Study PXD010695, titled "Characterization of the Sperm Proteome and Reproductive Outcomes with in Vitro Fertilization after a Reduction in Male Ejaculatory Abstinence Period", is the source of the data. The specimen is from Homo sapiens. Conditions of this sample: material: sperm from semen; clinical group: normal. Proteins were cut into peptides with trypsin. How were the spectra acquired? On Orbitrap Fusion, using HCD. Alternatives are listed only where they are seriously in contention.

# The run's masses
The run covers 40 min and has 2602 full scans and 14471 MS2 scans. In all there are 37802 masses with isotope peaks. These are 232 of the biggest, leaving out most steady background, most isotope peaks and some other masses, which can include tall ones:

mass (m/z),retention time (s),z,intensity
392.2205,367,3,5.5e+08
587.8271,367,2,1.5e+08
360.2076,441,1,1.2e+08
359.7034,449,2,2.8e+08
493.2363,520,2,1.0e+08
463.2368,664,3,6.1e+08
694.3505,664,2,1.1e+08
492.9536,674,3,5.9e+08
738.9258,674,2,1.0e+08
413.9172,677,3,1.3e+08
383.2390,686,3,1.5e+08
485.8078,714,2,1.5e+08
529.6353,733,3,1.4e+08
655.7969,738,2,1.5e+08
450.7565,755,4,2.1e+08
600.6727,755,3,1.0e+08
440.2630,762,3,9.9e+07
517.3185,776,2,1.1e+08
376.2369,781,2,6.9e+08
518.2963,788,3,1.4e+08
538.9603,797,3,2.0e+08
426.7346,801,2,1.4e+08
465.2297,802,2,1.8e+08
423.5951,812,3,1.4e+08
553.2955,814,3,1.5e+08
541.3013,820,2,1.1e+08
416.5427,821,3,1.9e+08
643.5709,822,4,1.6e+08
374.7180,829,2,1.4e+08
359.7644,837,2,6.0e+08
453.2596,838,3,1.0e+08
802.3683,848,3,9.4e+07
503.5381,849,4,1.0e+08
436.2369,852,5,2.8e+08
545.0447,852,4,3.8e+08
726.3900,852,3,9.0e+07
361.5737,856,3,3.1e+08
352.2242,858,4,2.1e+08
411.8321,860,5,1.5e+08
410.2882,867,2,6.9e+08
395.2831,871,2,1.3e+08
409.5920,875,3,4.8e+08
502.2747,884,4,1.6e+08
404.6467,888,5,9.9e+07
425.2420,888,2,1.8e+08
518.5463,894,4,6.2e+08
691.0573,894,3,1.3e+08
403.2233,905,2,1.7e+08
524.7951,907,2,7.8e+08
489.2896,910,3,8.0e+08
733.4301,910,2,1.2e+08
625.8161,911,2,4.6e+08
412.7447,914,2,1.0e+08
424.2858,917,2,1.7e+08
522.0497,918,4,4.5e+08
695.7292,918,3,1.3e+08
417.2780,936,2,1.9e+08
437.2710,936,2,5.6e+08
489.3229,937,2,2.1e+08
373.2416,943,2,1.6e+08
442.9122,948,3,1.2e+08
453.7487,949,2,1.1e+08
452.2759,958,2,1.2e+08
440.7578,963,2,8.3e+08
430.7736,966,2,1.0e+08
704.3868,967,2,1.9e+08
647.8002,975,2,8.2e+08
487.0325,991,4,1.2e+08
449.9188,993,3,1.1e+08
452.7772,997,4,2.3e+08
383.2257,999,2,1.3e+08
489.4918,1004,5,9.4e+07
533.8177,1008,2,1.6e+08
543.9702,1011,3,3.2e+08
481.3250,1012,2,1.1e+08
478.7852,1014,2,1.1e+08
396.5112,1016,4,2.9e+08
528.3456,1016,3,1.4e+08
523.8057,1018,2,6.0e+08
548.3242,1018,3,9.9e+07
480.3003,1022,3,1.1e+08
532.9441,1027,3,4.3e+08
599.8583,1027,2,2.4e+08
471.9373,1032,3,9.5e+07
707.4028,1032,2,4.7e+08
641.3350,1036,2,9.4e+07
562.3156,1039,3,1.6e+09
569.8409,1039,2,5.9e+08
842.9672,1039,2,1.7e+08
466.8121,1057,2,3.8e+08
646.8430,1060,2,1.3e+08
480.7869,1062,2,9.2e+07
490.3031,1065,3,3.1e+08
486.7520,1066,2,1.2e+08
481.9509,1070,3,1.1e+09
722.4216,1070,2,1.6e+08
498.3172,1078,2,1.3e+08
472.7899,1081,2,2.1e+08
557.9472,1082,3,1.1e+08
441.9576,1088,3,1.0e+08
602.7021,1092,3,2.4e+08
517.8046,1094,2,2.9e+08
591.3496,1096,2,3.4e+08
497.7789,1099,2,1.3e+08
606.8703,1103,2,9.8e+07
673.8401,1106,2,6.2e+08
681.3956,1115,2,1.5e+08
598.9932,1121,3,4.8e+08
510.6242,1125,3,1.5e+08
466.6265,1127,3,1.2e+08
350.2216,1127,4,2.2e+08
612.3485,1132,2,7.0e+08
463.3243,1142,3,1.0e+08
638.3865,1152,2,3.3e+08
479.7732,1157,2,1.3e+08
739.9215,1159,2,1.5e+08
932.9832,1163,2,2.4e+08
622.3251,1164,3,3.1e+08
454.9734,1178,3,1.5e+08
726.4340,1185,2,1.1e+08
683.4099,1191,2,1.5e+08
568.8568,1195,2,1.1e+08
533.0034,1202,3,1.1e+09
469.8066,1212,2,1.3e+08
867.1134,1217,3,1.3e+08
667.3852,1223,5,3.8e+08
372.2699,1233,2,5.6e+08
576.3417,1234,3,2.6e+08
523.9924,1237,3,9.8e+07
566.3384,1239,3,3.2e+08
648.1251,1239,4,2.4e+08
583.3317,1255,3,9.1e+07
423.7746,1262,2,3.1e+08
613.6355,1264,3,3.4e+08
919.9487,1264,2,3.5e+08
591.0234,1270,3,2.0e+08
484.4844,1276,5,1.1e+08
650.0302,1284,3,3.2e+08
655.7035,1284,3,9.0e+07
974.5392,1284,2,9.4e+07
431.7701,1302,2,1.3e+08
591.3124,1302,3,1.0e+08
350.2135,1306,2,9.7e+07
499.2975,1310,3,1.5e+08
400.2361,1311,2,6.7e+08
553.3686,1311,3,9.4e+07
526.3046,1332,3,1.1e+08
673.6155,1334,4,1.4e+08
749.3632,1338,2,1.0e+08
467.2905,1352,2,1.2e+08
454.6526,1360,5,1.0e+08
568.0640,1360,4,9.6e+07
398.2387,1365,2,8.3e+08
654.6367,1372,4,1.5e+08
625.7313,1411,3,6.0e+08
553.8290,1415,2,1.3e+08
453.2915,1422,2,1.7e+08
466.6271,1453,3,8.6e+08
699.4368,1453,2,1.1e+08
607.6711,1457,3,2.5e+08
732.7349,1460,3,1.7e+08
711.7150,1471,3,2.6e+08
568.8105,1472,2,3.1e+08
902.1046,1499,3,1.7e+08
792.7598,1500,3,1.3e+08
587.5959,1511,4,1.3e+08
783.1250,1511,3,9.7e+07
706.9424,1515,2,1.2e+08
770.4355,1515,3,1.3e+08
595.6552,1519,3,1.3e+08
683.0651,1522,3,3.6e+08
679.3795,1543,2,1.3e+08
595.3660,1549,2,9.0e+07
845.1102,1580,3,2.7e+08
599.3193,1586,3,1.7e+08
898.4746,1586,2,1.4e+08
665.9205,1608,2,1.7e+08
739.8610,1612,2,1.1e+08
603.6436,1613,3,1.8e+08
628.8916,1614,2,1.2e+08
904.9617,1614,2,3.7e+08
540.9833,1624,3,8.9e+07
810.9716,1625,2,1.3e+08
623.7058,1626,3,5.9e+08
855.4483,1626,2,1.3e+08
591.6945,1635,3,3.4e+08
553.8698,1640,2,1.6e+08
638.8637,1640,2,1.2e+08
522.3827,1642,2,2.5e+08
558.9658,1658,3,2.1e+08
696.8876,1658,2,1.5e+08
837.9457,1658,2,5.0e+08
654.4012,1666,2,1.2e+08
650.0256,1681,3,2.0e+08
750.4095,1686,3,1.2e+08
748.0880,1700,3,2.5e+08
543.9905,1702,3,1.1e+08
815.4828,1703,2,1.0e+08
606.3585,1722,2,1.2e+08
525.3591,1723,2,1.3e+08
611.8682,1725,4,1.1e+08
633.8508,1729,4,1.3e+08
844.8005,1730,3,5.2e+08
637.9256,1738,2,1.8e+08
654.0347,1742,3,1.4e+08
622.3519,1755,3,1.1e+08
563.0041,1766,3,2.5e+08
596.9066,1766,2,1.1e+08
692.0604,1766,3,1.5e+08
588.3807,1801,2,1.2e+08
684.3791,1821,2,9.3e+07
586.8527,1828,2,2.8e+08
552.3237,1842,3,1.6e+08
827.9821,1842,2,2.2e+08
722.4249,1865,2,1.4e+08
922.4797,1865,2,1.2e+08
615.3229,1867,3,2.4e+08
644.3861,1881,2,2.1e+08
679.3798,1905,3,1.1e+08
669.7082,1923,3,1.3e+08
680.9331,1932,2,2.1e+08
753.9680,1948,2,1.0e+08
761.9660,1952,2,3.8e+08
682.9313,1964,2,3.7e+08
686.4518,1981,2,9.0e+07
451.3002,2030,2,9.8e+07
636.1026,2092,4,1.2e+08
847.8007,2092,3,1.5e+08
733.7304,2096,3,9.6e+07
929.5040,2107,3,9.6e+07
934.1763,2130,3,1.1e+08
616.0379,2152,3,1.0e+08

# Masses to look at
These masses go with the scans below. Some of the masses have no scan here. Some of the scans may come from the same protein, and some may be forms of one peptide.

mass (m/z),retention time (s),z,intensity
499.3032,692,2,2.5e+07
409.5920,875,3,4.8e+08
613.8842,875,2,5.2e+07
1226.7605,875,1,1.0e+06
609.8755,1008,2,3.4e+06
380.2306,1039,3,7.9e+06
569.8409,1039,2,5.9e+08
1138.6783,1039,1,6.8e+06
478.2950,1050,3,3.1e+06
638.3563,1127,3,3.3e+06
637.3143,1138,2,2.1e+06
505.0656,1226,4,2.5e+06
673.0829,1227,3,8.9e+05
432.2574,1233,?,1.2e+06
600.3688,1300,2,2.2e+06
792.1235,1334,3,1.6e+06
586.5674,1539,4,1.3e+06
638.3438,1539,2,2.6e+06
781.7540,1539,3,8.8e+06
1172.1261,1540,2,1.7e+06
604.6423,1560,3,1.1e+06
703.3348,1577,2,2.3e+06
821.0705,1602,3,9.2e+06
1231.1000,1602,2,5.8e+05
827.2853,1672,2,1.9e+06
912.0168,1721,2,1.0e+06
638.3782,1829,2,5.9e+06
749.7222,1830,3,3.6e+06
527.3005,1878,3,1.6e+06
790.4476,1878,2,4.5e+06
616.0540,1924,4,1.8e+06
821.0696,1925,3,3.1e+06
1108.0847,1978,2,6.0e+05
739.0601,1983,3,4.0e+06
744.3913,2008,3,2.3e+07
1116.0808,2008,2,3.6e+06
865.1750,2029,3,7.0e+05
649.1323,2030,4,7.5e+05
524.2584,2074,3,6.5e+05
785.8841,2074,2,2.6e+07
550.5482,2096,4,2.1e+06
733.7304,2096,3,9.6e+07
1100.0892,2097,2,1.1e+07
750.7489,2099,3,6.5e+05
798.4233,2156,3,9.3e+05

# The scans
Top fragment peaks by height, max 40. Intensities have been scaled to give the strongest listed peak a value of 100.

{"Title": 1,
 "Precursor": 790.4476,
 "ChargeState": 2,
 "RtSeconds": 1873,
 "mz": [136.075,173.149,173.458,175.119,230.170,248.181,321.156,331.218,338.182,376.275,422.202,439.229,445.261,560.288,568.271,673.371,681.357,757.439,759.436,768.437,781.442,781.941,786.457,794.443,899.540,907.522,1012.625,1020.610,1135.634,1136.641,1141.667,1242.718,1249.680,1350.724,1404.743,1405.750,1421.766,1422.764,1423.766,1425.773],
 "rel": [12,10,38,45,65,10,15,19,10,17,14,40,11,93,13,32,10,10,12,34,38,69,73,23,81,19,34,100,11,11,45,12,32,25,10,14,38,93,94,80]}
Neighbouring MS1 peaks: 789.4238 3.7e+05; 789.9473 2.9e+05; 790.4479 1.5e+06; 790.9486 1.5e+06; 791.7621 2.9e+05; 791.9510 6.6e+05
Top hit: (+229.16)-TNDLLLLETYR [99%]
Protein: Coiled-coil domain-containing protein 63 (CCDC63, Q8NA47)
Peak identities:
mz,ion
1020.610,y8
560.288,b3
899.540,b6
786.457,b5
781.941,parent-NH3^2
230.170,whole tag
175.119,y1
1141.667,b8
439.229,y3
781.442,parent-H2O^2
1012.625,b7
1249.680,y10
673.371,b4
794.443,y6
331.218,b1
907.522,y7
321.156,y2-NH3
422.202,y3-NH3
568.271,y4
136.075,Imm-Y
1242.718,b9
1136.641,y9+i
1135.634,y9
445.261,b2
681.357,y5
338.182,y2

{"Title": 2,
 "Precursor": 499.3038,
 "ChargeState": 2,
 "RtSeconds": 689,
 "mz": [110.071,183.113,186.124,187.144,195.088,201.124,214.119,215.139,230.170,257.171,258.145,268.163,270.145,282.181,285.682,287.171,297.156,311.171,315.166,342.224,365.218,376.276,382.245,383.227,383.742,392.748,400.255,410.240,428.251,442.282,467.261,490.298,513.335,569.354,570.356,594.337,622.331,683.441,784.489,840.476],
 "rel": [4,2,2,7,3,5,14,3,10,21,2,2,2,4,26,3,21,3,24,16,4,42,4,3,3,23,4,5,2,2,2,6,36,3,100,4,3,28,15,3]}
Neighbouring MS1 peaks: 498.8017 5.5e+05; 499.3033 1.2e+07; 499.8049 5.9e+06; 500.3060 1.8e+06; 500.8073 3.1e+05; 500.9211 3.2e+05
Top hit: GGVTLGHK(+229.16) [99%]
Protein: Sorbitol dehydrogenase (SORD, Q00796)
Peak identities:
mz,ion
570.356,y3
376.276,y1
513.335,y2
683.441,y4
315.166,b4
392.748,y5^2
297.156,b4-H2O
342.224,y4^2
784.489,y5
214.119,b3
230.170,whole tag
187.144,int(TL-CO)
490.298,parent-H2O^2
201.124,int(VT)
410.240,b5-H2O
400.255,a5
594.337,a7
110.071,Imm-H
287.171,a4
215.139,int(TL)
622.331,b7
383.742,y5-H2O^2
195.088,int(GH)
186.124,a3
442.282,y6^2
183.113,int(VT-H2O)
258.145,int(GVT)
428.251,b5
467.261,b6-H2O

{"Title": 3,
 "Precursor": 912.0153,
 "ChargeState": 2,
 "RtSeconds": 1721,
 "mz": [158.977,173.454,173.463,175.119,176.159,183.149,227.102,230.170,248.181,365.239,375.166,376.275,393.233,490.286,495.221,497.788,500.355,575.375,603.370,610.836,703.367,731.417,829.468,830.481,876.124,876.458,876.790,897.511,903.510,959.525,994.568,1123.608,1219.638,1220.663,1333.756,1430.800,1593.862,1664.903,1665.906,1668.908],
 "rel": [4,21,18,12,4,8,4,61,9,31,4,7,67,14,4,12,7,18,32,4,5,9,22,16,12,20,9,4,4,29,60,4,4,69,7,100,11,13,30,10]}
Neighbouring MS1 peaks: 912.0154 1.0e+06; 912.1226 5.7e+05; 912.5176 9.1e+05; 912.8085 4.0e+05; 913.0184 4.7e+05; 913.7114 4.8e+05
Top hit: (+229.16)-YPIPEPGPNEVLLR [99%]
Protein: Sorbitol dehydrogenase (SORD, Q00796)
Peak identities:
mz,ion
1430.800,y13
1220.663,y11
393.233,b1
230.170,whole tag
994.568,y9
603.370,b3
365.239,a1
829.468,b5
575.375,a3
490.286,b2
175.119,y1
497.788,y9^2
1333.756,y12
500.355,y4
903.510,parent-NH3^2
610.836,y11^2
495.221,int(PGPNE)
897.511,y8
1123.608,y10
227.102,int(PE)

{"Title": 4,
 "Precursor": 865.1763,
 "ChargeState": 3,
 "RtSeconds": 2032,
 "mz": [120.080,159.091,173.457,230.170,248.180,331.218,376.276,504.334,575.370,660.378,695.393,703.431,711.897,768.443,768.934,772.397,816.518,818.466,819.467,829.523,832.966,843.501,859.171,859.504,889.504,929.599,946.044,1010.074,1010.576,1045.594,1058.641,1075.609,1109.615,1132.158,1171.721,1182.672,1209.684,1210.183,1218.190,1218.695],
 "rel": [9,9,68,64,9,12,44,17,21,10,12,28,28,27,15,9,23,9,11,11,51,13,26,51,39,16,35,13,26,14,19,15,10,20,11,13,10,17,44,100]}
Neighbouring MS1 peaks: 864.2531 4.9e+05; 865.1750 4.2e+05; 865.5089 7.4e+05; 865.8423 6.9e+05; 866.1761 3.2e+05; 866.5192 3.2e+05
Top hit: (+229.16)-TISEFEK(+229.16)EIELLQAQK(+229.16) [99%]
Protein: Unconventional myosin-Vc (MYO5C, Q9NQX4)
Peak identities:
mz,ion
230.170,whole tag
859.504,parent-NH3^3
832.966,b10^2
376.276,y1
889.504,b11^2
946.044,b12^2
711.897,b8^2
703.431,y4
768.443,b9^2
1010.576,b13^2+i
859.171,parent-H2O^3
816.518,y5
575.370,y3
1132.158,y15^2
1058.641,y7
504.334,y2
929.599,y6
1075.609,y14^2
1045.594,b14^2
1010.074,b13^2
331.218,b1
829.523,y10^2
1171.721,y8
660.378,b4
1109.615,b15^2
120.080,Imm-F

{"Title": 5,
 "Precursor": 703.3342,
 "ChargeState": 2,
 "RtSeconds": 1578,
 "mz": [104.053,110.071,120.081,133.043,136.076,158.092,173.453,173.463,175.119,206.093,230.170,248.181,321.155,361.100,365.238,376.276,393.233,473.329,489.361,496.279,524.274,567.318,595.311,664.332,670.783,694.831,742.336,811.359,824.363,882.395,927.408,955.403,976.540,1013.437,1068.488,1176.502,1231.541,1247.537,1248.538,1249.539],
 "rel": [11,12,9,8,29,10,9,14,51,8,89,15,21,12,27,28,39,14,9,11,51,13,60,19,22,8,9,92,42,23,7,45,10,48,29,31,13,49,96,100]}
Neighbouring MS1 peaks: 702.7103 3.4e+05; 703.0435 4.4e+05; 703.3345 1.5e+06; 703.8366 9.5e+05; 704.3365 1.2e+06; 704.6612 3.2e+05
Top hit: (+229.16)-FM(+15.99)AEAADSYR [90%]
Protein: Breast cancer anti-estrogen resistance protein 3 (BCAR3, O75815)
Peak identities:
mz,ion
811.359,y7
230.170,whole tag
595.311,b3
175.119,y1
524.274,b2
1068.488,b8
136.076,Imm-Y
882.395,y8
321.155,y2-NH3
567.318,a3
1231.541,b9
104.053,Imm-M
496.279,a2
158.092,y1-NH3
120.081,Imm-F

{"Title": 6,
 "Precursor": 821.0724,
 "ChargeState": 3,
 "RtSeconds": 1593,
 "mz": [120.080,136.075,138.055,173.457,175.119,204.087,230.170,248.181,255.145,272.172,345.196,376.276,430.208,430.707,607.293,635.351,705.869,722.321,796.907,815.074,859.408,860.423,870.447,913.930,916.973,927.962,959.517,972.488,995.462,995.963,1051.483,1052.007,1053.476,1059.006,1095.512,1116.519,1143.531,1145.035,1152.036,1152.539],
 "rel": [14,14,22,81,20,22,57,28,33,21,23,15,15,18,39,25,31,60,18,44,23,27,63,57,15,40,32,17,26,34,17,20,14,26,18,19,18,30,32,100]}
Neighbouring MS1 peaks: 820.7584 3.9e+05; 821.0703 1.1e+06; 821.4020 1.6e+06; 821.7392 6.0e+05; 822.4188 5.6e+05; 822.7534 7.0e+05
Top hit: (+229.16)-DFDDSLEK(+229.16)C(+57.02)EEYLSPR [99%]
Protein: Spermatogenesis-associated protein 6 (SPATA6, Q9NWH7)
Peak identities:
mz,ion
870.447,y12^2
722.321,b4
913.930,b11^2
230.170,whole tag
815.074,parent-H2O^3
927.962,y13^2
607.293,b3
995.963,b12^2+i
255.145,y2-NH3
705.869,y9^2
995.462,b12^2
1059.006,y15^2
635.351,y5
345.196,b1
272.172,y2
1052.007,b13^2
175.119,y1
1095.512,b14^2
1051.483,b7
136.075,Imm-Y
120.080,Imm-F
1053.476,y8

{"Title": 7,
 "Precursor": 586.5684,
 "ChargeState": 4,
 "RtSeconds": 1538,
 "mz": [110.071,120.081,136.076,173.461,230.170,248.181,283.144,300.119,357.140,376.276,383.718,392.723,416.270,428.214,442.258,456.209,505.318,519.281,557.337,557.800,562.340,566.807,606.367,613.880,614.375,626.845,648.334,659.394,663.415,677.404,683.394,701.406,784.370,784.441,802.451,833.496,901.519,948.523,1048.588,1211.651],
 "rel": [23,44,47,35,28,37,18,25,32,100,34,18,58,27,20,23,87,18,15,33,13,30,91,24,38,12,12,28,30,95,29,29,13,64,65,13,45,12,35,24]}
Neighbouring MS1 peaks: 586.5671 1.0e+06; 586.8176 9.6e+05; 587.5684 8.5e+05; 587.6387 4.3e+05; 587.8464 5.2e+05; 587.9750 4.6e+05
Top hit: (+229.16)-SVPTSTVFYPSDGVATEK(+229.16) [99%]
Protein: Transketolase (TKT, P29401)
Peak identities:
mz,ion
376.276,y1
677.404,y4
606.367,y3
505.318,y2
802.451,b6
784.441,b6-H2O
416.270,b2
136.076,Imm-Y
901.519,b7
120.081,Imm-F
614.375,b4
1048.588,b8
557.800,y9-H2O^2
357.140,int(PSDG)
566.807,y9^2
683.394,b5-H2O
701.406,b5
230.170,whole tag
659.394,y4-H2O
300.119,int(PSD)
1211.651,b9
456.209,int(PSDGV)
833.496,y6
648.334,y10^2
948.523,y7

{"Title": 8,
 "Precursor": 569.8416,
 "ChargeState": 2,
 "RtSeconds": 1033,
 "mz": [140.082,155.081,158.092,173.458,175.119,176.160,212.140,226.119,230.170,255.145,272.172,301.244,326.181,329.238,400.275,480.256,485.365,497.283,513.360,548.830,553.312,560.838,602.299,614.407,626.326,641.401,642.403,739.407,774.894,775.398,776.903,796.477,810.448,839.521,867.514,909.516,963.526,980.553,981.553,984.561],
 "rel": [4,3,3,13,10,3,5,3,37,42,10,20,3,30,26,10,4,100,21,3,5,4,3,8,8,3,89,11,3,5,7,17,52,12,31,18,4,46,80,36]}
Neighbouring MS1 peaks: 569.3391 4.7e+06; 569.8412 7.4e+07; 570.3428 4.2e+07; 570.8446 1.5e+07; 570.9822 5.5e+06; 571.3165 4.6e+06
Top hit: (+229.16)-VAIEPGAPR [99%]
Protein: Sorbitol dehydrogenase (SORD, Q00796)
Peak identities:
mz,ion
497.283,y5
642.403,b4
810.448,y8
255.145,y2-NH3
230.170,whole tag
867.514,b7
329.238,b1
400.275,b2
513.360,b3
301.244,a1
796.477,b6
839.521,a7
739.407,y7
272.172,y2
480.256,y5-NH3
175.119,y1
614.407,a4
626.326,y6
485.365,a3
560.838,parent-H2O^2
158.092,y1-NH3
226.119,int(PGA)
326.181,y3-NH3
155.081,int(PG)

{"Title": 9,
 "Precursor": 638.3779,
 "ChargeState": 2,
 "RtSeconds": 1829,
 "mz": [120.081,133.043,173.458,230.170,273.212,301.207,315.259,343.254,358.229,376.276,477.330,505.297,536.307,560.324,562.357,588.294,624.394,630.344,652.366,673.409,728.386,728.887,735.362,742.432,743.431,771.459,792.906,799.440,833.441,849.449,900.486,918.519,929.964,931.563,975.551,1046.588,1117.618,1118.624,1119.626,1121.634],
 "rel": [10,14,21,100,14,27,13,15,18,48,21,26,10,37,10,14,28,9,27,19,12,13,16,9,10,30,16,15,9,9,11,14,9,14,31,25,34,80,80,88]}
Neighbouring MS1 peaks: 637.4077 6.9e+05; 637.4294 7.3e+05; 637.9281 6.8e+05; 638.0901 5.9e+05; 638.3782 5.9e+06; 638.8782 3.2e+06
Top hit: (+229.16)-AGFFFTK(+229.16) [99%]
Protein: Regulator of G-protein signaling 22 (RGS22, Q8NE09)
Peak identities:
mz,ion
230.170,whole tag
376.276,y1
975.551,y6
771.459,y4
624.394,y3
301.207,b1
652.366,b4
505.297,b3
358.229,b2
799.440,b5
273.212,a1
900.486,b6
120.081,Imm-F

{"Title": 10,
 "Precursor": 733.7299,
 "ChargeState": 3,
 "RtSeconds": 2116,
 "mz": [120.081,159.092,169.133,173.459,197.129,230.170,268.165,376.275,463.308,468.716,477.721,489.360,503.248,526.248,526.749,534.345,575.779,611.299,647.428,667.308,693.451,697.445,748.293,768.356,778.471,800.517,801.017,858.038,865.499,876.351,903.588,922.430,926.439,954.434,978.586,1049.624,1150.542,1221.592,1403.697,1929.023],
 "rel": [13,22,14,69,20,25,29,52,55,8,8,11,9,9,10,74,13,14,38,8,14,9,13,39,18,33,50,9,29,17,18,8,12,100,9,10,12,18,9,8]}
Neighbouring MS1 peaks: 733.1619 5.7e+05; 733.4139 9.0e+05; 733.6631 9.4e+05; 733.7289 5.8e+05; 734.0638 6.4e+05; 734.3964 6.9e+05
Top hit: (+229.16)-YC(+57.02)NTWPVAISMLASK(+229.16) [99%]
Protein: Sorbitol dehydrogenase (SORD, Q00796)
Peak identities:
mz,ion
954.434,b5
534.345,y3
463.308,y2
376.275,y1
768.356,b4
647.428,y4
268.165,int(PVA)
865.499,y6
230.170,whole tag
159.092,Imm-W
197.129,int(PV)
1221.592,b8
778.471,y5
169.133,int(PV-CO)
926.439,a5
1049.624,y8
1403.697,b10-H2O
978.586,y7
667.308,b3

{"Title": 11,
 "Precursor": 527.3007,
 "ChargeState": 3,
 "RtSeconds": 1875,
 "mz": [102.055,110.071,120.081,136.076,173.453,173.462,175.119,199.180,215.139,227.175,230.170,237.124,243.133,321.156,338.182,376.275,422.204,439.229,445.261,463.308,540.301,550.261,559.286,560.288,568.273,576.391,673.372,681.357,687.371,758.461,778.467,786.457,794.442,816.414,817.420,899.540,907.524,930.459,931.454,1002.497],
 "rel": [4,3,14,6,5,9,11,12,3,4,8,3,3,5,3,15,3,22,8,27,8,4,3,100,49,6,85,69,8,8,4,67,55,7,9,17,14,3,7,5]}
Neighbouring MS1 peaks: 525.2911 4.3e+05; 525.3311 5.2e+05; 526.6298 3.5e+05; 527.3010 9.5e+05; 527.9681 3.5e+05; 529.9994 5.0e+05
Same neutral mass as scan 1, at another charge and at about the same time. Shared peaks include scan 1's b6, y1, y2, y3, y4, y5, y6 and y7.
Top hit: (+229.16)-TNDLLLLETYR [99%]
Protein: Coiled-coil domain-containing protein 63 (CCDC63, Q8NA47)
Peak identities:
mz,ion
560.288,b3
673.372,b4
681.357,y5
786.457,b5
794.442,y6
568.273,y4
439.229,y3
899.540,b6
907.524,y7
199.180,int(LL-CO)
175.119,y1
758.461,a5
445.261,b2
230.170,whole tag
136.076,Imm-Y
321.156,y2-NH3
102.055,Imm-E
550.261,y4-H2O
227.175,int(LL)
338.182,y2
422.204,y3-NH3
215.139,int(LE-CO)
243.133,int(LE)
Probably mixed in: (+229.16)-FYFENALSK(+229.16) (3+), giving y1 376.275, y2 463.308, b2 540.301, y3 576.391, b3 687.371, b4 816.414, b5 930.459

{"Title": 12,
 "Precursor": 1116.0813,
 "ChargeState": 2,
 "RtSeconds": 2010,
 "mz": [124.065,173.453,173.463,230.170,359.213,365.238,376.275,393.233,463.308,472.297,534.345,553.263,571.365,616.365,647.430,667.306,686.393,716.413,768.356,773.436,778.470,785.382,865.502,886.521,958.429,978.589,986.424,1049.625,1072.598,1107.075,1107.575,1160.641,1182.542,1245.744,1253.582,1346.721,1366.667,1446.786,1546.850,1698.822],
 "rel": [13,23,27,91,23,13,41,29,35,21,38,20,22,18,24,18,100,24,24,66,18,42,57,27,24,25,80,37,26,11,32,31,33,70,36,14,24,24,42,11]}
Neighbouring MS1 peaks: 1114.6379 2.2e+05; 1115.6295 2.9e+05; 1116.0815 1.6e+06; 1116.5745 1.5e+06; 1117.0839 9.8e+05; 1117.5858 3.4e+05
Against scan 10, the neutral mass is about 31.98 Da heavier. The peaks in common include scan 10's y1, y2, y3, y4, y5, y6, y7 and y8. Moved by the same mass: scan 10's b5 to 986.424, b8 to 1253.582.
Top hit: (+229.16)-YC(+57.02)NTW(+31.99)PVAISMLASK(+229.16) [90%]
Protein: Sorbitol dehydrogenase (SORD, Q00796)
Peak identities:
mz,ion
230.170,whole tag
986.424,b5
1245.744,y10
865.502,y6
1546.850,y12-H2O
376.275,y1
534.345,y3
1049.625,y8
1253.582,b8
463.308,y2
1182.542,b7
1107.575,parent-NH3^2
393.233,b1
978.589,y7
958.429,a5
1366.667,b9
768.356,b4
1446.786,y11-NH3
647.430,y4
553.263,b2
667.306,b3
778.470,y5
365.238,a1
1107.075,parent-H2O^2

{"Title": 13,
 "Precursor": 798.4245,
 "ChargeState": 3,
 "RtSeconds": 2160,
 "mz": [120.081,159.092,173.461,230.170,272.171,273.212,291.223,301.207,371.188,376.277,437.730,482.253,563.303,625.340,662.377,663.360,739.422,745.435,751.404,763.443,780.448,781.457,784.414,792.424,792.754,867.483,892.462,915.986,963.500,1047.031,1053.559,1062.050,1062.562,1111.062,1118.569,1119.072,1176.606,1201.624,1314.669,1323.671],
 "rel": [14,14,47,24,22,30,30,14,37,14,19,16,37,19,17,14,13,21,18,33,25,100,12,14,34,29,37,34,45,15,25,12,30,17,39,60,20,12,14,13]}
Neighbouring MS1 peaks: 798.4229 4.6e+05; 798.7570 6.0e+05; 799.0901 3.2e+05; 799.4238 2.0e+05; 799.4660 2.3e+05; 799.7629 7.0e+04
Top hit: (+229.16)-AFDVTEAVNFWQQLSRPR [99%]
Protein: Left-right determination factor 1 (LEFTY1, O75610) (or a close relative)
Peak identities:
mz,ion
963.500,b7
563.303,b3
892.462,b6
792.754,parent-NH3^3
915.986,y15^2
1062.562,b8
273.212,a1
867.483,y7-NH3
1053.559,y8-NH3
230.170,whole tag
272.171,y2
1176.606,b9
751.404,y12^2
662.377,b4
1047.031,y17^2
301.207,b1
1314.669,y10-NH3
792.424,parent-H2O^3
120.081,Imm-F
159.092,Imm-W
1323.671,b10
739.422,y6-NH3

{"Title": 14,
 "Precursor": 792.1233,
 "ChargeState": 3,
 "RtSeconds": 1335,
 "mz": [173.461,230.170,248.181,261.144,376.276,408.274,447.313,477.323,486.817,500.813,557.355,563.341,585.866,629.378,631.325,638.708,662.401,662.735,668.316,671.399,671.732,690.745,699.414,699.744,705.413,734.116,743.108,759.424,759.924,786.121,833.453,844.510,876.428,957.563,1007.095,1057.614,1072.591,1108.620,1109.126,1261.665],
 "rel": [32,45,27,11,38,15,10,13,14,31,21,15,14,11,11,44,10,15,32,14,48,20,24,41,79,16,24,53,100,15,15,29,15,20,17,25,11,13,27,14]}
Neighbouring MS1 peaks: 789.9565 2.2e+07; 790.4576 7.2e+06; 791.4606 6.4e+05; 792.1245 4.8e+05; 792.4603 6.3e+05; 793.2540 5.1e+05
Top hit: (+229.16)-K(+229.16)VEGQLGC(+57.02)K(+229.16)PEVTIE [99%]
Protein: Sorbitol dehydrogenase (SORD, Q00796)
Peak identities:
mz,ion
230.170,whole tag
500.813,b5^2
844.510,b9^2
1057.614,b13^2
557.355,b6^2
957.563,b11^2
1007.095,b12^2
786.121,parent-H2O^3
408.274,b3^2
1261.665,y9
585.866,b7^2
261.144,y2

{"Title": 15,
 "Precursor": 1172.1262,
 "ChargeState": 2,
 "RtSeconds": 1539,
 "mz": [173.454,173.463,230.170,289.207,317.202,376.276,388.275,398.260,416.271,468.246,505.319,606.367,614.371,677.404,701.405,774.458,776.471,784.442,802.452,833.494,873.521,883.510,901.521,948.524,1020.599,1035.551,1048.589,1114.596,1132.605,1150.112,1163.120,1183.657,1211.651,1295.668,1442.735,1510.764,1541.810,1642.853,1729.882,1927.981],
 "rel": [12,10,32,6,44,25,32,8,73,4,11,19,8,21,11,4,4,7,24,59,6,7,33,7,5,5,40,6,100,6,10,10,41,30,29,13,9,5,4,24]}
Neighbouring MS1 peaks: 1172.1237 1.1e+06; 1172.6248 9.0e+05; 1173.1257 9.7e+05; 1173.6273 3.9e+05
Same neutral mass as scan 7, in a different charge state and at about the same time. Recurring here: that scan's b8, b9, y1, y2, y3, y4, y6 and y7.
Top hit: (+229.16)-SVPTSTVFYPSDGVATEK(+229.16) [99%]
Protein: Transketolase (TKT, P29401)
Peak identities:
mz,ion
1132.605,y9
416.271,b2
833.494,y6
317.202,b1
1211.651,b9
1048.589,b8
901.521,b7
230.170,whole tag
388.275,a2
1295.668,y10
1442.735,y11
376.276,y1
1927.981,y16
802.452,b6
677.404,y4
606.367,y3
1510.764,b12
505.319,y2
701.405,b5
1163.120,parent-H2O^2
1183.657,a9
1541.810,y12
614.371,b4
398.260,b2-H2O
883.510,b7-H2O
784.442,b6-H2O
948.524,y7
1114.596,y9-H2O
289.207,a1
873.521,a7
1035.551,y8
1642.853,y13
1020.599,a8
1729.882,y14
776.471,y5
774.458,a6

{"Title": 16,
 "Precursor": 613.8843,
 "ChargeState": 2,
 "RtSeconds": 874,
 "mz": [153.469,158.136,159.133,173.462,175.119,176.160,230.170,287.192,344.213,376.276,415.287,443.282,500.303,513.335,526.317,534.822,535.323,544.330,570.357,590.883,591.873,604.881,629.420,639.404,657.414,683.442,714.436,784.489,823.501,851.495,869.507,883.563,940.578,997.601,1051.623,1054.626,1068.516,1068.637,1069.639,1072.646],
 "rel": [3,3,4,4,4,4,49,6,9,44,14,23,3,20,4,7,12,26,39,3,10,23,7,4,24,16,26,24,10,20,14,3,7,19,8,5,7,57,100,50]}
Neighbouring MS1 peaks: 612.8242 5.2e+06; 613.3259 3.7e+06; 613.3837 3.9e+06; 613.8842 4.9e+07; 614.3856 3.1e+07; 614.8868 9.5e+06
Relative to scan 2, this peptide measures about 229.16 Da heavier. Shared peaks include scan 2's y1, y2, y3, y4 and y5. Shifted by that mass: that scan's b3 to 443.282, b4 to 544.330, b5 to 657.414, b7 to 851.495.
Top hit: (+229.16)-GGVTLGHK(+229.16) [99%]
Protein: Sorbitol dehydrogenase (SORD, Q00796)
Peak identities:
mz,ion
230.170,whole tag
376.276,y1
570.357,y3
544.330,b4
714.436,b6
657.414,b5
784.489,y5
604.881,parent-H2O^2
443.282,b3
513.335,y2
851.495,b7
683.442,y4
415.287,a3
823.501,a7
344.213,b2
629.420,a5
940.578,y7
287.192,b1
526.317,b4-H2O
639.404,b5-H2O
883.563,y6

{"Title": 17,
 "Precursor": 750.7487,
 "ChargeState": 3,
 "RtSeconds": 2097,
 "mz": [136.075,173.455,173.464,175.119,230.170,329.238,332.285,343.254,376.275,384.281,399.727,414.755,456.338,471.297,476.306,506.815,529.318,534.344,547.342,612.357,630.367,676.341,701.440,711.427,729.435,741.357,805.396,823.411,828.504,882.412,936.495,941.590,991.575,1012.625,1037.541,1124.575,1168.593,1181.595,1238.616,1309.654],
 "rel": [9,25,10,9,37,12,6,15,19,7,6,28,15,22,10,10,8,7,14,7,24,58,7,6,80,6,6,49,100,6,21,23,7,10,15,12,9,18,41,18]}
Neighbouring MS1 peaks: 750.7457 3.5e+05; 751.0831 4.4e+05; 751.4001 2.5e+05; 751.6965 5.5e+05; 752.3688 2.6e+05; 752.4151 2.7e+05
Top hit: (+229.16)-LADTVVLAGGSTLFPGFAER [99%]
Protein: Actin-like protein 10 (ACTL10, Q5JWF8)
Peak identities:
mz,ion
828.504,b6
729.435,b5
676.341,y6
823.411,y7
1238.616,y12
230.170,whole tag
630.367,b4
941.590,b7
936.495,y8
1309.654,y13
1181.595,y11
343.254,b1
1037.541,y9
1124.575,y10
1012.625,b8
175.119,y1
529.318,b3
701.440,a5
612.357,b4-H2O
711.427,b5-H2O
805.396,y7-H2O

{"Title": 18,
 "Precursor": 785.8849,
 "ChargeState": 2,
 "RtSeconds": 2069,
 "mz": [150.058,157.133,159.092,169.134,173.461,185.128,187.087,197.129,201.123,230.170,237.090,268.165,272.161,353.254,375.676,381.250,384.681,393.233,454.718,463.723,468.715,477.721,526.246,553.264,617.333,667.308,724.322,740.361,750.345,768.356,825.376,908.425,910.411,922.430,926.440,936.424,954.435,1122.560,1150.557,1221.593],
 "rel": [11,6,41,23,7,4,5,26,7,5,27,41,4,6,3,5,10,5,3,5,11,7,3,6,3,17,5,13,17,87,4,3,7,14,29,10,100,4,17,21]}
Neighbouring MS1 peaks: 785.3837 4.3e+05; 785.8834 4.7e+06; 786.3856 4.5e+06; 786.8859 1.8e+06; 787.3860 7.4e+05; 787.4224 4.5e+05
Compared with scan 10, the neutral mass is about 628.41 Da lighter. The peaks in common include that scan's b3, b4, b5 and b8. Moved by the same mass: scan 10's y5 to 150.058 (y1 here), y6 to 237.090 (y2 here).
Top hit: (+229.16)-YC(+57.02)NTWPVAISM [99%]
Protein: Sorbitol dehydrogenase (SORD, Q00796)
Peak identities:
mz,ion
954.435,b5
768.356,b4
159.092,Imm-W
268.165,int(PVA)
926.440,a5
237.090,y2
197.129,int(PV)
169.134,int(PV-CO)
1221.593,b8
750.345,b4-H2O
667.308,b3
1150.557,b7
740.361,a4
150.058,y1
936.424,b5-H2O
201.123,int(IS)
553.264,b2
157.133,int(AI-CO)
230.170,whole tag
393.233,b1
381.250,int(PVAI)
272.161,int(AIS)
185.128,int(AI)
1122.560,a7
617.333,y6

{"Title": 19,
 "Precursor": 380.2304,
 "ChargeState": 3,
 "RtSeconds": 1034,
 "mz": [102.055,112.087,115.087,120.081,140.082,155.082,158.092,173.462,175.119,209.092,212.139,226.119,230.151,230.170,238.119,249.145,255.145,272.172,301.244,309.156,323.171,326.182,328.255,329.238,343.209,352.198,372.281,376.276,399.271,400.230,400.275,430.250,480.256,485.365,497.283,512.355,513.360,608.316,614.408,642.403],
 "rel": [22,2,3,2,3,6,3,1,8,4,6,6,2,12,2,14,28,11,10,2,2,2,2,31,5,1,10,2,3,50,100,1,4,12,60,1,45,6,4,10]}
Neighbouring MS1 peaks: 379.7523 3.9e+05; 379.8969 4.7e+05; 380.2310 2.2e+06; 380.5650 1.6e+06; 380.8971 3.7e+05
The same neutral mass as scan 8, in a different charge state and at about the same time. Shared peaks include scan 8's b1, b2, b3, b4, y1, y2 and y5.
Top hit: (+229.16)-VAIEPGAPR [99%]
Protein: Sorbitol dehydrogenase (SORD, Q00796)
Peak identities:
mz,ion
400.275,b2
497.283,y5
400.230,y4
513.360,b3
329.238,b1
255.145,y2-NH3
102.055,Imm-E
249.145,y5^2
485.365,a3
230.170,whole tag
272.172,y2
301.244,a1
372.281,a2
642.403,b4
175.119,y1
608.316,y6-H2O
155.082,int(PG)
226.119,int(PGA)
343.209,y3
480.256,y5-NH3
614.408,a4
158.092,y1-NH3
326.182,y3-NH3
323.171,int(PGAP)
112.087,Imm-R-NH3

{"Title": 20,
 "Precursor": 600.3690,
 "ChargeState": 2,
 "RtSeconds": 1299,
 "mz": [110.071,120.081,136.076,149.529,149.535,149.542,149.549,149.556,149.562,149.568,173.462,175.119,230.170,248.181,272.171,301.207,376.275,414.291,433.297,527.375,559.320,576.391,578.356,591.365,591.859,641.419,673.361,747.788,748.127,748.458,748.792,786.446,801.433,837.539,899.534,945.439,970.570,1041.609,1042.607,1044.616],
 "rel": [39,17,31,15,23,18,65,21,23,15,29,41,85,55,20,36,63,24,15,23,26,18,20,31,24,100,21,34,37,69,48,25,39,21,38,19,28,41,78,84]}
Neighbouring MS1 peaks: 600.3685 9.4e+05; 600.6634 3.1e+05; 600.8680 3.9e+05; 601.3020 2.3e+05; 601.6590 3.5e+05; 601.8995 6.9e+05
Top hit: (+229.16)-ALLNPVTSR [99%]
Protein: Regulator of G-protein signaling 22 (RGS22, Q8NE09)
Peak identities:
mz,ion
641.419,b4
230.170,whole tag
175.119,y1
899.534,y8
301.207,b1
591.365,parent-H2O^2
559.320,y5
786.446,y7
591.859,parent-NH3^2
414.291,b2
527.375,b3
673.361,y6
837.539,b6

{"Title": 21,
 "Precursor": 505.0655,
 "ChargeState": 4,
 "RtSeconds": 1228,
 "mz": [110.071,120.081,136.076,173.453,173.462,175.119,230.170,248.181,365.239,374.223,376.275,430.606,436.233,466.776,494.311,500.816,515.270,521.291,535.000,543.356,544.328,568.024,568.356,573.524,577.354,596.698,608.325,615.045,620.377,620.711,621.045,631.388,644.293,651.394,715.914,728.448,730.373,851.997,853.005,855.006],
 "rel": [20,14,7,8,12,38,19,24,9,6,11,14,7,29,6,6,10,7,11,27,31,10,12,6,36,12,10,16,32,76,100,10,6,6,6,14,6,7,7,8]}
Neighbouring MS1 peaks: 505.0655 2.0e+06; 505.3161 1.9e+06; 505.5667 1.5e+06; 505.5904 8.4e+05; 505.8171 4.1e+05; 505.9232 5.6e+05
Top hit: (+229.16)-K(+229.16)ETDK(+229.16)PPFVIR [99%]
Protein: Spermatogenesis-associated protein 6 (SPATA6, Q9NWH7)
Peak identities:
mz,ion
175.119,y1
577.354,b9^3
544.328,b8^3
466.776,b4^2
543.356,y7^2
230.170,whole tag
615.045,b10^3
120.081,Imm-F
430.606,b5^3
728.448,y6
631.388,y5
651.394,y9^2
715.914,y10^2

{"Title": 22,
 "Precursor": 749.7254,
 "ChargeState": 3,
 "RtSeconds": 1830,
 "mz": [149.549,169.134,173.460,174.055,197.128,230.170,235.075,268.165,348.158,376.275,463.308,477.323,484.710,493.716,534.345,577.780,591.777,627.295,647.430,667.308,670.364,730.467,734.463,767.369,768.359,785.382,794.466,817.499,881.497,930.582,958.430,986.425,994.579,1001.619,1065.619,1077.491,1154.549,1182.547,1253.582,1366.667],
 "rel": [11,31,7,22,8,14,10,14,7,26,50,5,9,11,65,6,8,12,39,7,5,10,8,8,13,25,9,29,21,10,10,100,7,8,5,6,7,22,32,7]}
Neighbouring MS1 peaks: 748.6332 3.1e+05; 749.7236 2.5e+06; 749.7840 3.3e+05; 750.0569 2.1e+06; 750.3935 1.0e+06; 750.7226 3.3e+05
Compared with scan 12, this peptide measures about 16.01 Da heavier. Shared peaks include that scan's b5, b7, b8, b9, y1, y2, y3 and y4. Shifted by that mass: that scan's y5 to 794.466, y6 to 881.497, y7 to 994.579, y8 to 1065.619.
Top hit: (+229.16)-YC(+57.02)NTW(+31.99)PVAISM(+15.99)LASK(+229.16) [90%]
Protein: Sorbitol dehydrogenase (SORD, Q00796)
Peak identities:
mz,ion
986.425,b5
534.345,y3
463.308,y2
647.430,y4
1253.582,b8
169.134,int(PV-CO)
817.499,y6-CH4SO
376.275,y1
1182.547,b7
881.497,y6
230.170,whole tag
268.165,int(PVA)
768.359,b4
958.430,a5
930.582,y7-CH4SO
730.467,y5-CH4SO
235.075,int(SM(+15.99))
794.466,y5
197.128,int(PV)
1001.619,y8-CH4SO
1366.667,b9
667.308,b3
1154.549,a7
994.579,y7
348.158,int(ISM(+15.99))
1065.619,y8

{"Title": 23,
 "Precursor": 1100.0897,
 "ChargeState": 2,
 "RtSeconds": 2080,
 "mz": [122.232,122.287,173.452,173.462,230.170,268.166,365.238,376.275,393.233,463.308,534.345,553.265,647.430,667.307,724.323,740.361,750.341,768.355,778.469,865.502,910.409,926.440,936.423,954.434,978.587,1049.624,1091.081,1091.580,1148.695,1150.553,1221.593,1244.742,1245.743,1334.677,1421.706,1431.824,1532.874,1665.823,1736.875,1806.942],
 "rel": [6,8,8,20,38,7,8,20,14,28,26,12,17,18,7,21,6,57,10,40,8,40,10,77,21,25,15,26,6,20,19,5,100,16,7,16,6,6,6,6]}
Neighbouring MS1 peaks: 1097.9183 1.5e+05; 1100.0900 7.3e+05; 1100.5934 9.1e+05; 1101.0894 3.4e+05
The same neutral mass as scan 10, at another charge. Recurring here: scan 10's y1, y2, y3, y4, y5, y6, y7 and y8.
Top hit: (+229.16)-YC(+57.02)NTWPVAISMLASK(+229.16) [99%]
Protein: Sorbitol dehydrogenase (SORD, Q00796)
Peak identities:
mz,ion
1245.743,y10
954.434,b5
768.355,b4
926.440,a5
865.502,y6
230.170,whole tag
463.308,y2
534.345,y3
1091.580,parent-NH3^2
1049.624,y8
978.587,y7
740.361,a4
1150.553,b7
376.275,y1
1221.593,b8
667.307,b3
647.430,y4
1431.824,y11
1334.677,b9
1091.081,parent-H2O^2
393.233,b1
553.265,b2
936.423,b5-H2O
778.469,y5
365.238,a1
268.166,int(PVA)
1421.706,b10
750.341,b4-H2O
1665.823,b12
1806.942,y14
1532.874,y12
1736.875,b13
1148.695,y9

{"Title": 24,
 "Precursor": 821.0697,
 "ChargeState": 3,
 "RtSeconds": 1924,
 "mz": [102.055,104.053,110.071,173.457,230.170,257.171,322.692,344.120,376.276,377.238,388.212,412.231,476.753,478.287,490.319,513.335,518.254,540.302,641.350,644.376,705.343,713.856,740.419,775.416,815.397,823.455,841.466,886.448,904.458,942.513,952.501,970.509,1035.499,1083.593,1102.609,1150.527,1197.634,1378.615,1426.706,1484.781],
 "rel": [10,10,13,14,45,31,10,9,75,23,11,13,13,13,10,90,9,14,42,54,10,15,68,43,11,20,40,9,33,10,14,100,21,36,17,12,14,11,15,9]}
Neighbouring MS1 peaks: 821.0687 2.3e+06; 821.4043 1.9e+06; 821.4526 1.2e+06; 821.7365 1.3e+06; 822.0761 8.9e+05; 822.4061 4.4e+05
Top hit: (+229.16)-FTYVTELNNDMEMMHK(+229.16) [99%]
Protein: Coiled-coil domain-containing protein 63 (CCDC63, Q8NA47)
Peak identities:
mz,ion
970.509,b6
513.335,y2
376.276,y1
740.419,b4
644.376,y3
230.170,whole tag
775.416,y4
641.350,b3
841.466,b5
1083.593,b7
904.458,y5
257.171,y2^2
377.238,b1
1035.499,y6
823.455,b5-H2O
1426.706,b10
952.501,b6-H2O
1197.634,b8
110.071,Imm-H
478.287,b2
1150.527,y7
815.397,parent-NH3^3
1378.615,y9
388.212,y4^2
104.053,Imm-M
322.692,y3^2
942.513,a6
102.055,Imm-E
344.120,int(NND)
518.254,y6^2
886.448,y5-H2O

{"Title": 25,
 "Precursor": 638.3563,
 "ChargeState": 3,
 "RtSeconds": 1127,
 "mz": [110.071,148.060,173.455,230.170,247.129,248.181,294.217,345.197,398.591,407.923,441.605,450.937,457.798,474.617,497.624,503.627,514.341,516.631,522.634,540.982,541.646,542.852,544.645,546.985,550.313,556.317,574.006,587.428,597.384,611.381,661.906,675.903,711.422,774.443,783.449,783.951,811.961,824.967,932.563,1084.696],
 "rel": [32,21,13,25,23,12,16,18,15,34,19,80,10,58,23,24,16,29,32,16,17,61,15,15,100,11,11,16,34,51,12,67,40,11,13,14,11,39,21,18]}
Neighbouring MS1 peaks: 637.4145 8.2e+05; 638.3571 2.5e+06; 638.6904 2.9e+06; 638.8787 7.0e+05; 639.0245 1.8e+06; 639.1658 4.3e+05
Top hit: (+229.16)-K(+229.16)PMVLGHEASGTVE [99%]
Protein: Sorbitol dehydrogenase (SORD, Q00796)
Peak identities:
mz,ion
675.903,b8^2
542.852,b6^2
611.381,b7^2
711.422,b9^2
824.967,b12-H2O^2
110.071,Imm-H
230.170,whole tag
247.129,y2
148.060,y1
1084.696,b6
294.217,b1^2
514.341,b5^2
587.428,b1
783.951,b11^2+i
783.449,b11^2
774.443,b11-H2O^2
457.798,b4^2

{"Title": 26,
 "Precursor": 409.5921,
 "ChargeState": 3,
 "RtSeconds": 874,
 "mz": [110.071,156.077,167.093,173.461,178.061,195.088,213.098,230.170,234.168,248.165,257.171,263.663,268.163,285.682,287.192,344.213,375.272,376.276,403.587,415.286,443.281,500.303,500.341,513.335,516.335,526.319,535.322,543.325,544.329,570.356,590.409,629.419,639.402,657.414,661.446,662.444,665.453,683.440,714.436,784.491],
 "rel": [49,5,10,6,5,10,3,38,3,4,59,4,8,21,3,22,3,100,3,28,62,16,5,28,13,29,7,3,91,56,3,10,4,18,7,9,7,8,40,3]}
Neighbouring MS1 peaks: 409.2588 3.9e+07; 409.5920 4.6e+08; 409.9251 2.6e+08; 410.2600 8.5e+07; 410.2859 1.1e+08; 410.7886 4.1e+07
Same neutral mass as scan 16, in a different charge state and at about the same time. Shared peaks include that scan's b4, b5, b6, y1, y2, y3, y4 and y5.
Top hit: (+229.16)-GGVTLGHK(+229.16) [99%]
Protein: Sorbitol dehydrogenase (SORD, Q00796)
Peak identities:
mz,ion
376.276,y1
544.329,b4
443.281,b3
257.171,y2^2
570.356,y3
110.071,Imm-H
714.436,b6
230.170,whole tag
526.319,b4-H2O
415.286,a3
513.335,y2
344.213,b2
285.682,y3^2
657.414,b5
516.335,a4
629.419,a5
195.088,int(GH)
167.093,int(GH-CO)
683.440,y4
639.402,b5-H2O
287.192,b1
403.587,parent-H2O^3
784.491,y5

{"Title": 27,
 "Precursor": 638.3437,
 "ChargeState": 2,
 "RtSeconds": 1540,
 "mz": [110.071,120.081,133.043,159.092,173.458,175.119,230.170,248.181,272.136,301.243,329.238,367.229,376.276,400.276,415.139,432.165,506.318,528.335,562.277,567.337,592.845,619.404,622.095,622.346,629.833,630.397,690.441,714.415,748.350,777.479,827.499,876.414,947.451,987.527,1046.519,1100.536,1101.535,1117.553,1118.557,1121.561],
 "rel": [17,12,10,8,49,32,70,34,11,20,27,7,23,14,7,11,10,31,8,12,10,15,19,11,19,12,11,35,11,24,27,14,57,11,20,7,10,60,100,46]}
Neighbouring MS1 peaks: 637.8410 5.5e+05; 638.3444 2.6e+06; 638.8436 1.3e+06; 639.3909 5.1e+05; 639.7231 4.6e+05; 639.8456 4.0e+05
Top hit: (+229.16)-VAQWLC(+57.02)NR [99%]
Protein: Unconventional myosin-Vc (MYO5C, Q9NQX4)
Peak identities:
mz,ion
230.170,whole tag
947.451,y7
714.415,b4
175.119,y1
528.335,b3
827.499,b5
329.238,b1
301.243,a1
629.833,parent-NH3^2
400.276,b2
876.414,y6
432.165,y3-NH3
748.350,y5
272.136,y2-NH3
987.527,b6
133.043,Imm-C(cam)
562.277,y4
159.092,Imm-W

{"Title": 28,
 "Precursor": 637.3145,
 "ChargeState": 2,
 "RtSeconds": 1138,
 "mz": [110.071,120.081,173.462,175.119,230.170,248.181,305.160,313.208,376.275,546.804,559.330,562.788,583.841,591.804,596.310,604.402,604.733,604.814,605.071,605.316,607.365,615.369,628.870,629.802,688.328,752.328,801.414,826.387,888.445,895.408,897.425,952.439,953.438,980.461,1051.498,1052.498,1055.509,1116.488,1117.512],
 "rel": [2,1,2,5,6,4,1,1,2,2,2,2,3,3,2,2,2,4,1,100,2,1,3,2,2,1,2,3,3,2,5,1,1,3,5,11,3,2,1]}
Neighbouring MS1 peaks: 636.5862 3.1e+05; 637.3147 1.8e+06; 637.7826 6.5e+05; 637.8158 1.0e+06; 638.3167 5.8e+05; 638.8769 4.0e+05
Top hit: (+229.16)-M(+15.99)AGC(+57.02)SLSFR [90%]
Protein: Sulfotransferase 1A1 (SULT1A1, P50225) (or a close relative)
Peak identities:
mz,ion
605.316,parent-CH4SO^2
230.170,whole tag
897.425,y8
175.119,y1
826.387,y7
888.445,b7-CH4SO
688.328,b5-CH4SO
801.414,b6-CH4SO
305.160,y2-NH3
120.081,Imm-F
752.328,b5
953.438,b7+i
952.439,b7

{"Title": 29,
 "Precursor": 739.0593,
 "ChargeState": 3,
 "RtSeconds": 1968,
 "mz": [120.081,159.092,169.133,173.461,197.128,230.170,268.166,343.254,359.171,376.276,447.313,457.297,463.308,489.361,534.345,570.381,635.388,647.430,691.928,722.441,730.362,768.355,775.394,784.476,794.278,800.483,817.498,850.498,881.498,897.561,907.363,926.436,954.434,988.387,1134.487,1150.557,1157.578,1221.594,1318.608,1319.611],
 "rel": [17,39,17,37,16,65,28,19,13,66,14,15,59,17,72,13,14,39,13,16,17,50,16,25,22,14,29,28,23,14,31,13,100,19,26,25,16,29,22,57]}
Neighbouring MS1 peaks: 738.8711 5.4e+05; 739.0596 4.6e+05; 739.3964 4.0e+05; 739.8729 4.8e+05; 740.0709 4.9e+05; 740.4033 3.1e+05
Relative to scan 10, this peptide measures about 15.99 Da heavier. The peaks in common include scan 10's b4, b5, b8, y1, y2, y3 and y4. Shifted by that mass: that scan's y6 to 881.498.
Top hit: (+229.16)-YC(+57.02)NTWPVAISM(+15.99)LASK(+229.16) [99%]
Protein: Sorbitol dehydrogenase (SORD, Q00796)
Peak identities:
mz,ion
954.434,b5
534.345,y3
376.276,y1
230.170,whole tag
463.308,y2
768.355,b4
647.430,y4
159.092,Imm-W
817.498,y6-CH4SO
1221.594,b8
268.166,int(PVA)
1150.557,b7
881.498,y6
169.133,int(PV-CO)
197.128,int(PV)
926.436,a5

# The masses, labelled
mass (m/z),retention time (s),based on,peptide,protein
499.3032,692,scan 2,GGVTLGHK(+229.16),SORD
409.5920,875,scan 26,(+229.16)-GGVTLGHK(+229.16),SORD
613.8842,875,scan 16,(+229.16)-GGVTLGHK(+229.16),SORD
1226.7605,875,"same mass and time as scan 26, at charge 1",(+229.16)-GGVTLGHK(+229.16),SORD
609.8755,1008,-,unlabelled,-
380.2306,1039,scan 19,(+229.16)-VAIEPGAPR,SORD
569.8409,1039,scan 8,(+229.16)-VAIEPGAPR,SORD
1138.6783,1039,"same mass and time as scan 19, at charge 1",(+229.16)-VAIEPGAPR,SORD
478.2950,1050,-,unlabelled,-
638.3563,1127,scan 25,(+229.16)-K(+229.16)PMVLGHEASGTVE,SORD
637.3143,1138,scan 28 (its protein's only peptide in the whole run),(+229.16)-M(+15.99)AGC(+57.02)SLSFR,SULT1A1 (or a close relative) (rests on one peptide)
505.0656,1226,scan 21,(+229.16)-K(+229.16)ETDK(+229.16)PPFVIR,SPATA6
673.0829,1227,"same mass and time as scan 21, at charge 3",(+229.16)-K(+229.16)ETDK(+229.16)PPFVIR,SPATA6
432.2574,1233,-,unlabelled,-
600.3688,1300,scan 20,(+229.16)-ALLNPVTSR,RGS22
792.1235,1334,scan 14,(+229.16)-K(+229.16)VEGQLGC(+57.02)K(+229.16)PEVTIE,SORD
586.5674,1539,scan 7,(+229.16)-SVPTSTVFYPSDGVATEK(+229.16),TKT
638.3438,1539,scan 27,(+229.16)-VAQWLC(+57.02)NR,MYO5C
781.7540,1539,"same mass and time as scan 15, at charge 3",(+229.16)-SVPTSTVFYPSDGVATEK(+229.16),TKT
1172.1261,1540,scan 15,(+229.16)-SVPTSTVFYPSDGVATEK(+229.16),TKT
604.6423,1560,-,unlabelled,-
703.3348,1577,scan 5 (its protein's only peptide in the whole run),(+229.16)-FM(+15.99)AEAADSYR,BCAR3 (rests on one peptide)
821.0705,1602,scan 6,(+229.16)-DFDDSLEK(+229.16)C(+57.02)EEYLSPR,SPATA6
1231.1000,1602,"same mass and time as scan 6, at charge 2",(+229.16)-DFDDSLEK(+229.16)C(+57.02)EEYLSPR,SPATA6
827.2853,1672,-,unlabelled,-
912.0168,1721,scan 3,(+229.16)-YPIPEPGPNEVLLR,SORD
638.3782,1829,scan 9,(+229.16)-AGFFFTK(+229.16),RGS22
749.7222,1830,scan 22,(+229.16)-YC(+57.02)NTW(+31.99)PVAISM(+15.99)LASK(+229.16),SORD
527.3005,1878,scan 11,(+229.16)-TNDLLLLETYR,CCDC63
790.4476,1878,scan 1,(+229.16)-TNDLLLLETYR,CCDC63
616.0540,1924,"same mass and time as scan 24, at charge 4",(+229.16)-FTYVTELNNDMEMMHK(+229.16),CCDC63
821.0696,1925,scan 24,(+229.16)-FTYVTELNNDMEMMHK(+229.16),CCDC63
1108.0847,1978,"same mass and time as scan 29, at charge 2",(+229.16)-YC(+57.02)NTWPVAISM(+15.99)LASK(+229.16),SORD
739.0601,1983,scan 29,(+229.16)-YC(+57.02)NTWPVAISM(+15.99)LASK(+229.16),SORD
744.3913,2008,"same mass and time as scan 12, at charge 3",(+229.16)-YC(+57.02)NTW(+31.99)PVAISMLASK(+229.16),SORD
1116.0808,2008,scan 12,(+229.16)-YC(+57.02)NTW(+31.99)PVAISMLASK(+229.16),SORD
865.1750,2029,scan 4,(+229.16)-TISEFEK(+229.16)EIELLQAQK(+229.16),MYO5C
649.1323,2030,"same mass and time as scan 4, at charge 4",(+229.16)-TISEFEK(+229.16)EIELLQAQK(+229.16),MYO5C
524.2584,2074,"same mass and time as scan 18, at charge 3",(+229.16)-YC(+57.02)NTWPVAISM,SORD
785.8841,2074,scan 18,(+229.16)-YC(+57.02)NTWPVAISM,SORD
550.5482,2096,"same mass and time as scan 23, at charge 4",(+229.16)-YC(+57.02)NTWPVAISMLASK(+229.16),SORD
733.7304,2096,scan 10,(+229.16)-YC(+57.02)NTWPVAISMLASK(+229.16),SORD
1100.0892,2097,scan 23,(+229.16)-YC(+57.02)NTWPVAISMLASK(+229.16),SORD
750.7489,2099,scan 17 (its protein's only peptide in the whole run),(+229.16)-LADTVVLAGGSTLFPGFAER,ACTL10 (rests on one peptide)
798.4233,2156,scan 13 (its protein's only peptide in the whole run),(+229.16)-AFDVTEAVNFWQQLSRPR,LEFTY1 (or a close relative) (rests on one peptide)

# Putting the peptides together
- Scans 1, 11 and 24: 2 peptides of Coiled-coil domain-containing protein 63 (CCDC63, Q8NA47). These scans cover residues 337-352 and 454-464 of its 563 residues.
- Scans 2, 3, 8, 10, 12, 14, 16, 18, 19, 22, 23, 25, 26 and 29: 7 peptides of Sorbitol dehydrogenase (SORD, Q00796). These scans cover residues 25-38, 64-77, 92-100, 168-175, 235-249 and 300-314 of its 357 residues.
- Scans 4 and 27: 2 peptides of Unconventional myosin-Vc (MYO5C, Q9NQX4). These scans cover residues 369-376 and 1070-1085 of its 1742 residues.
- Scans 6 and 21: 2 peptides of Spermatogenesis-associated protein 6 (SPATA6, Q9NWH7). These scans cover residues 249-259 and 312-327 of its 488 residues.
- Scans 9 and 20: 2 peptides of Regulator of G-protein signaling 22 (RGS22, Q8NE09). These scans cover residues 674-680 and 1025-1033 of its 1264 residues.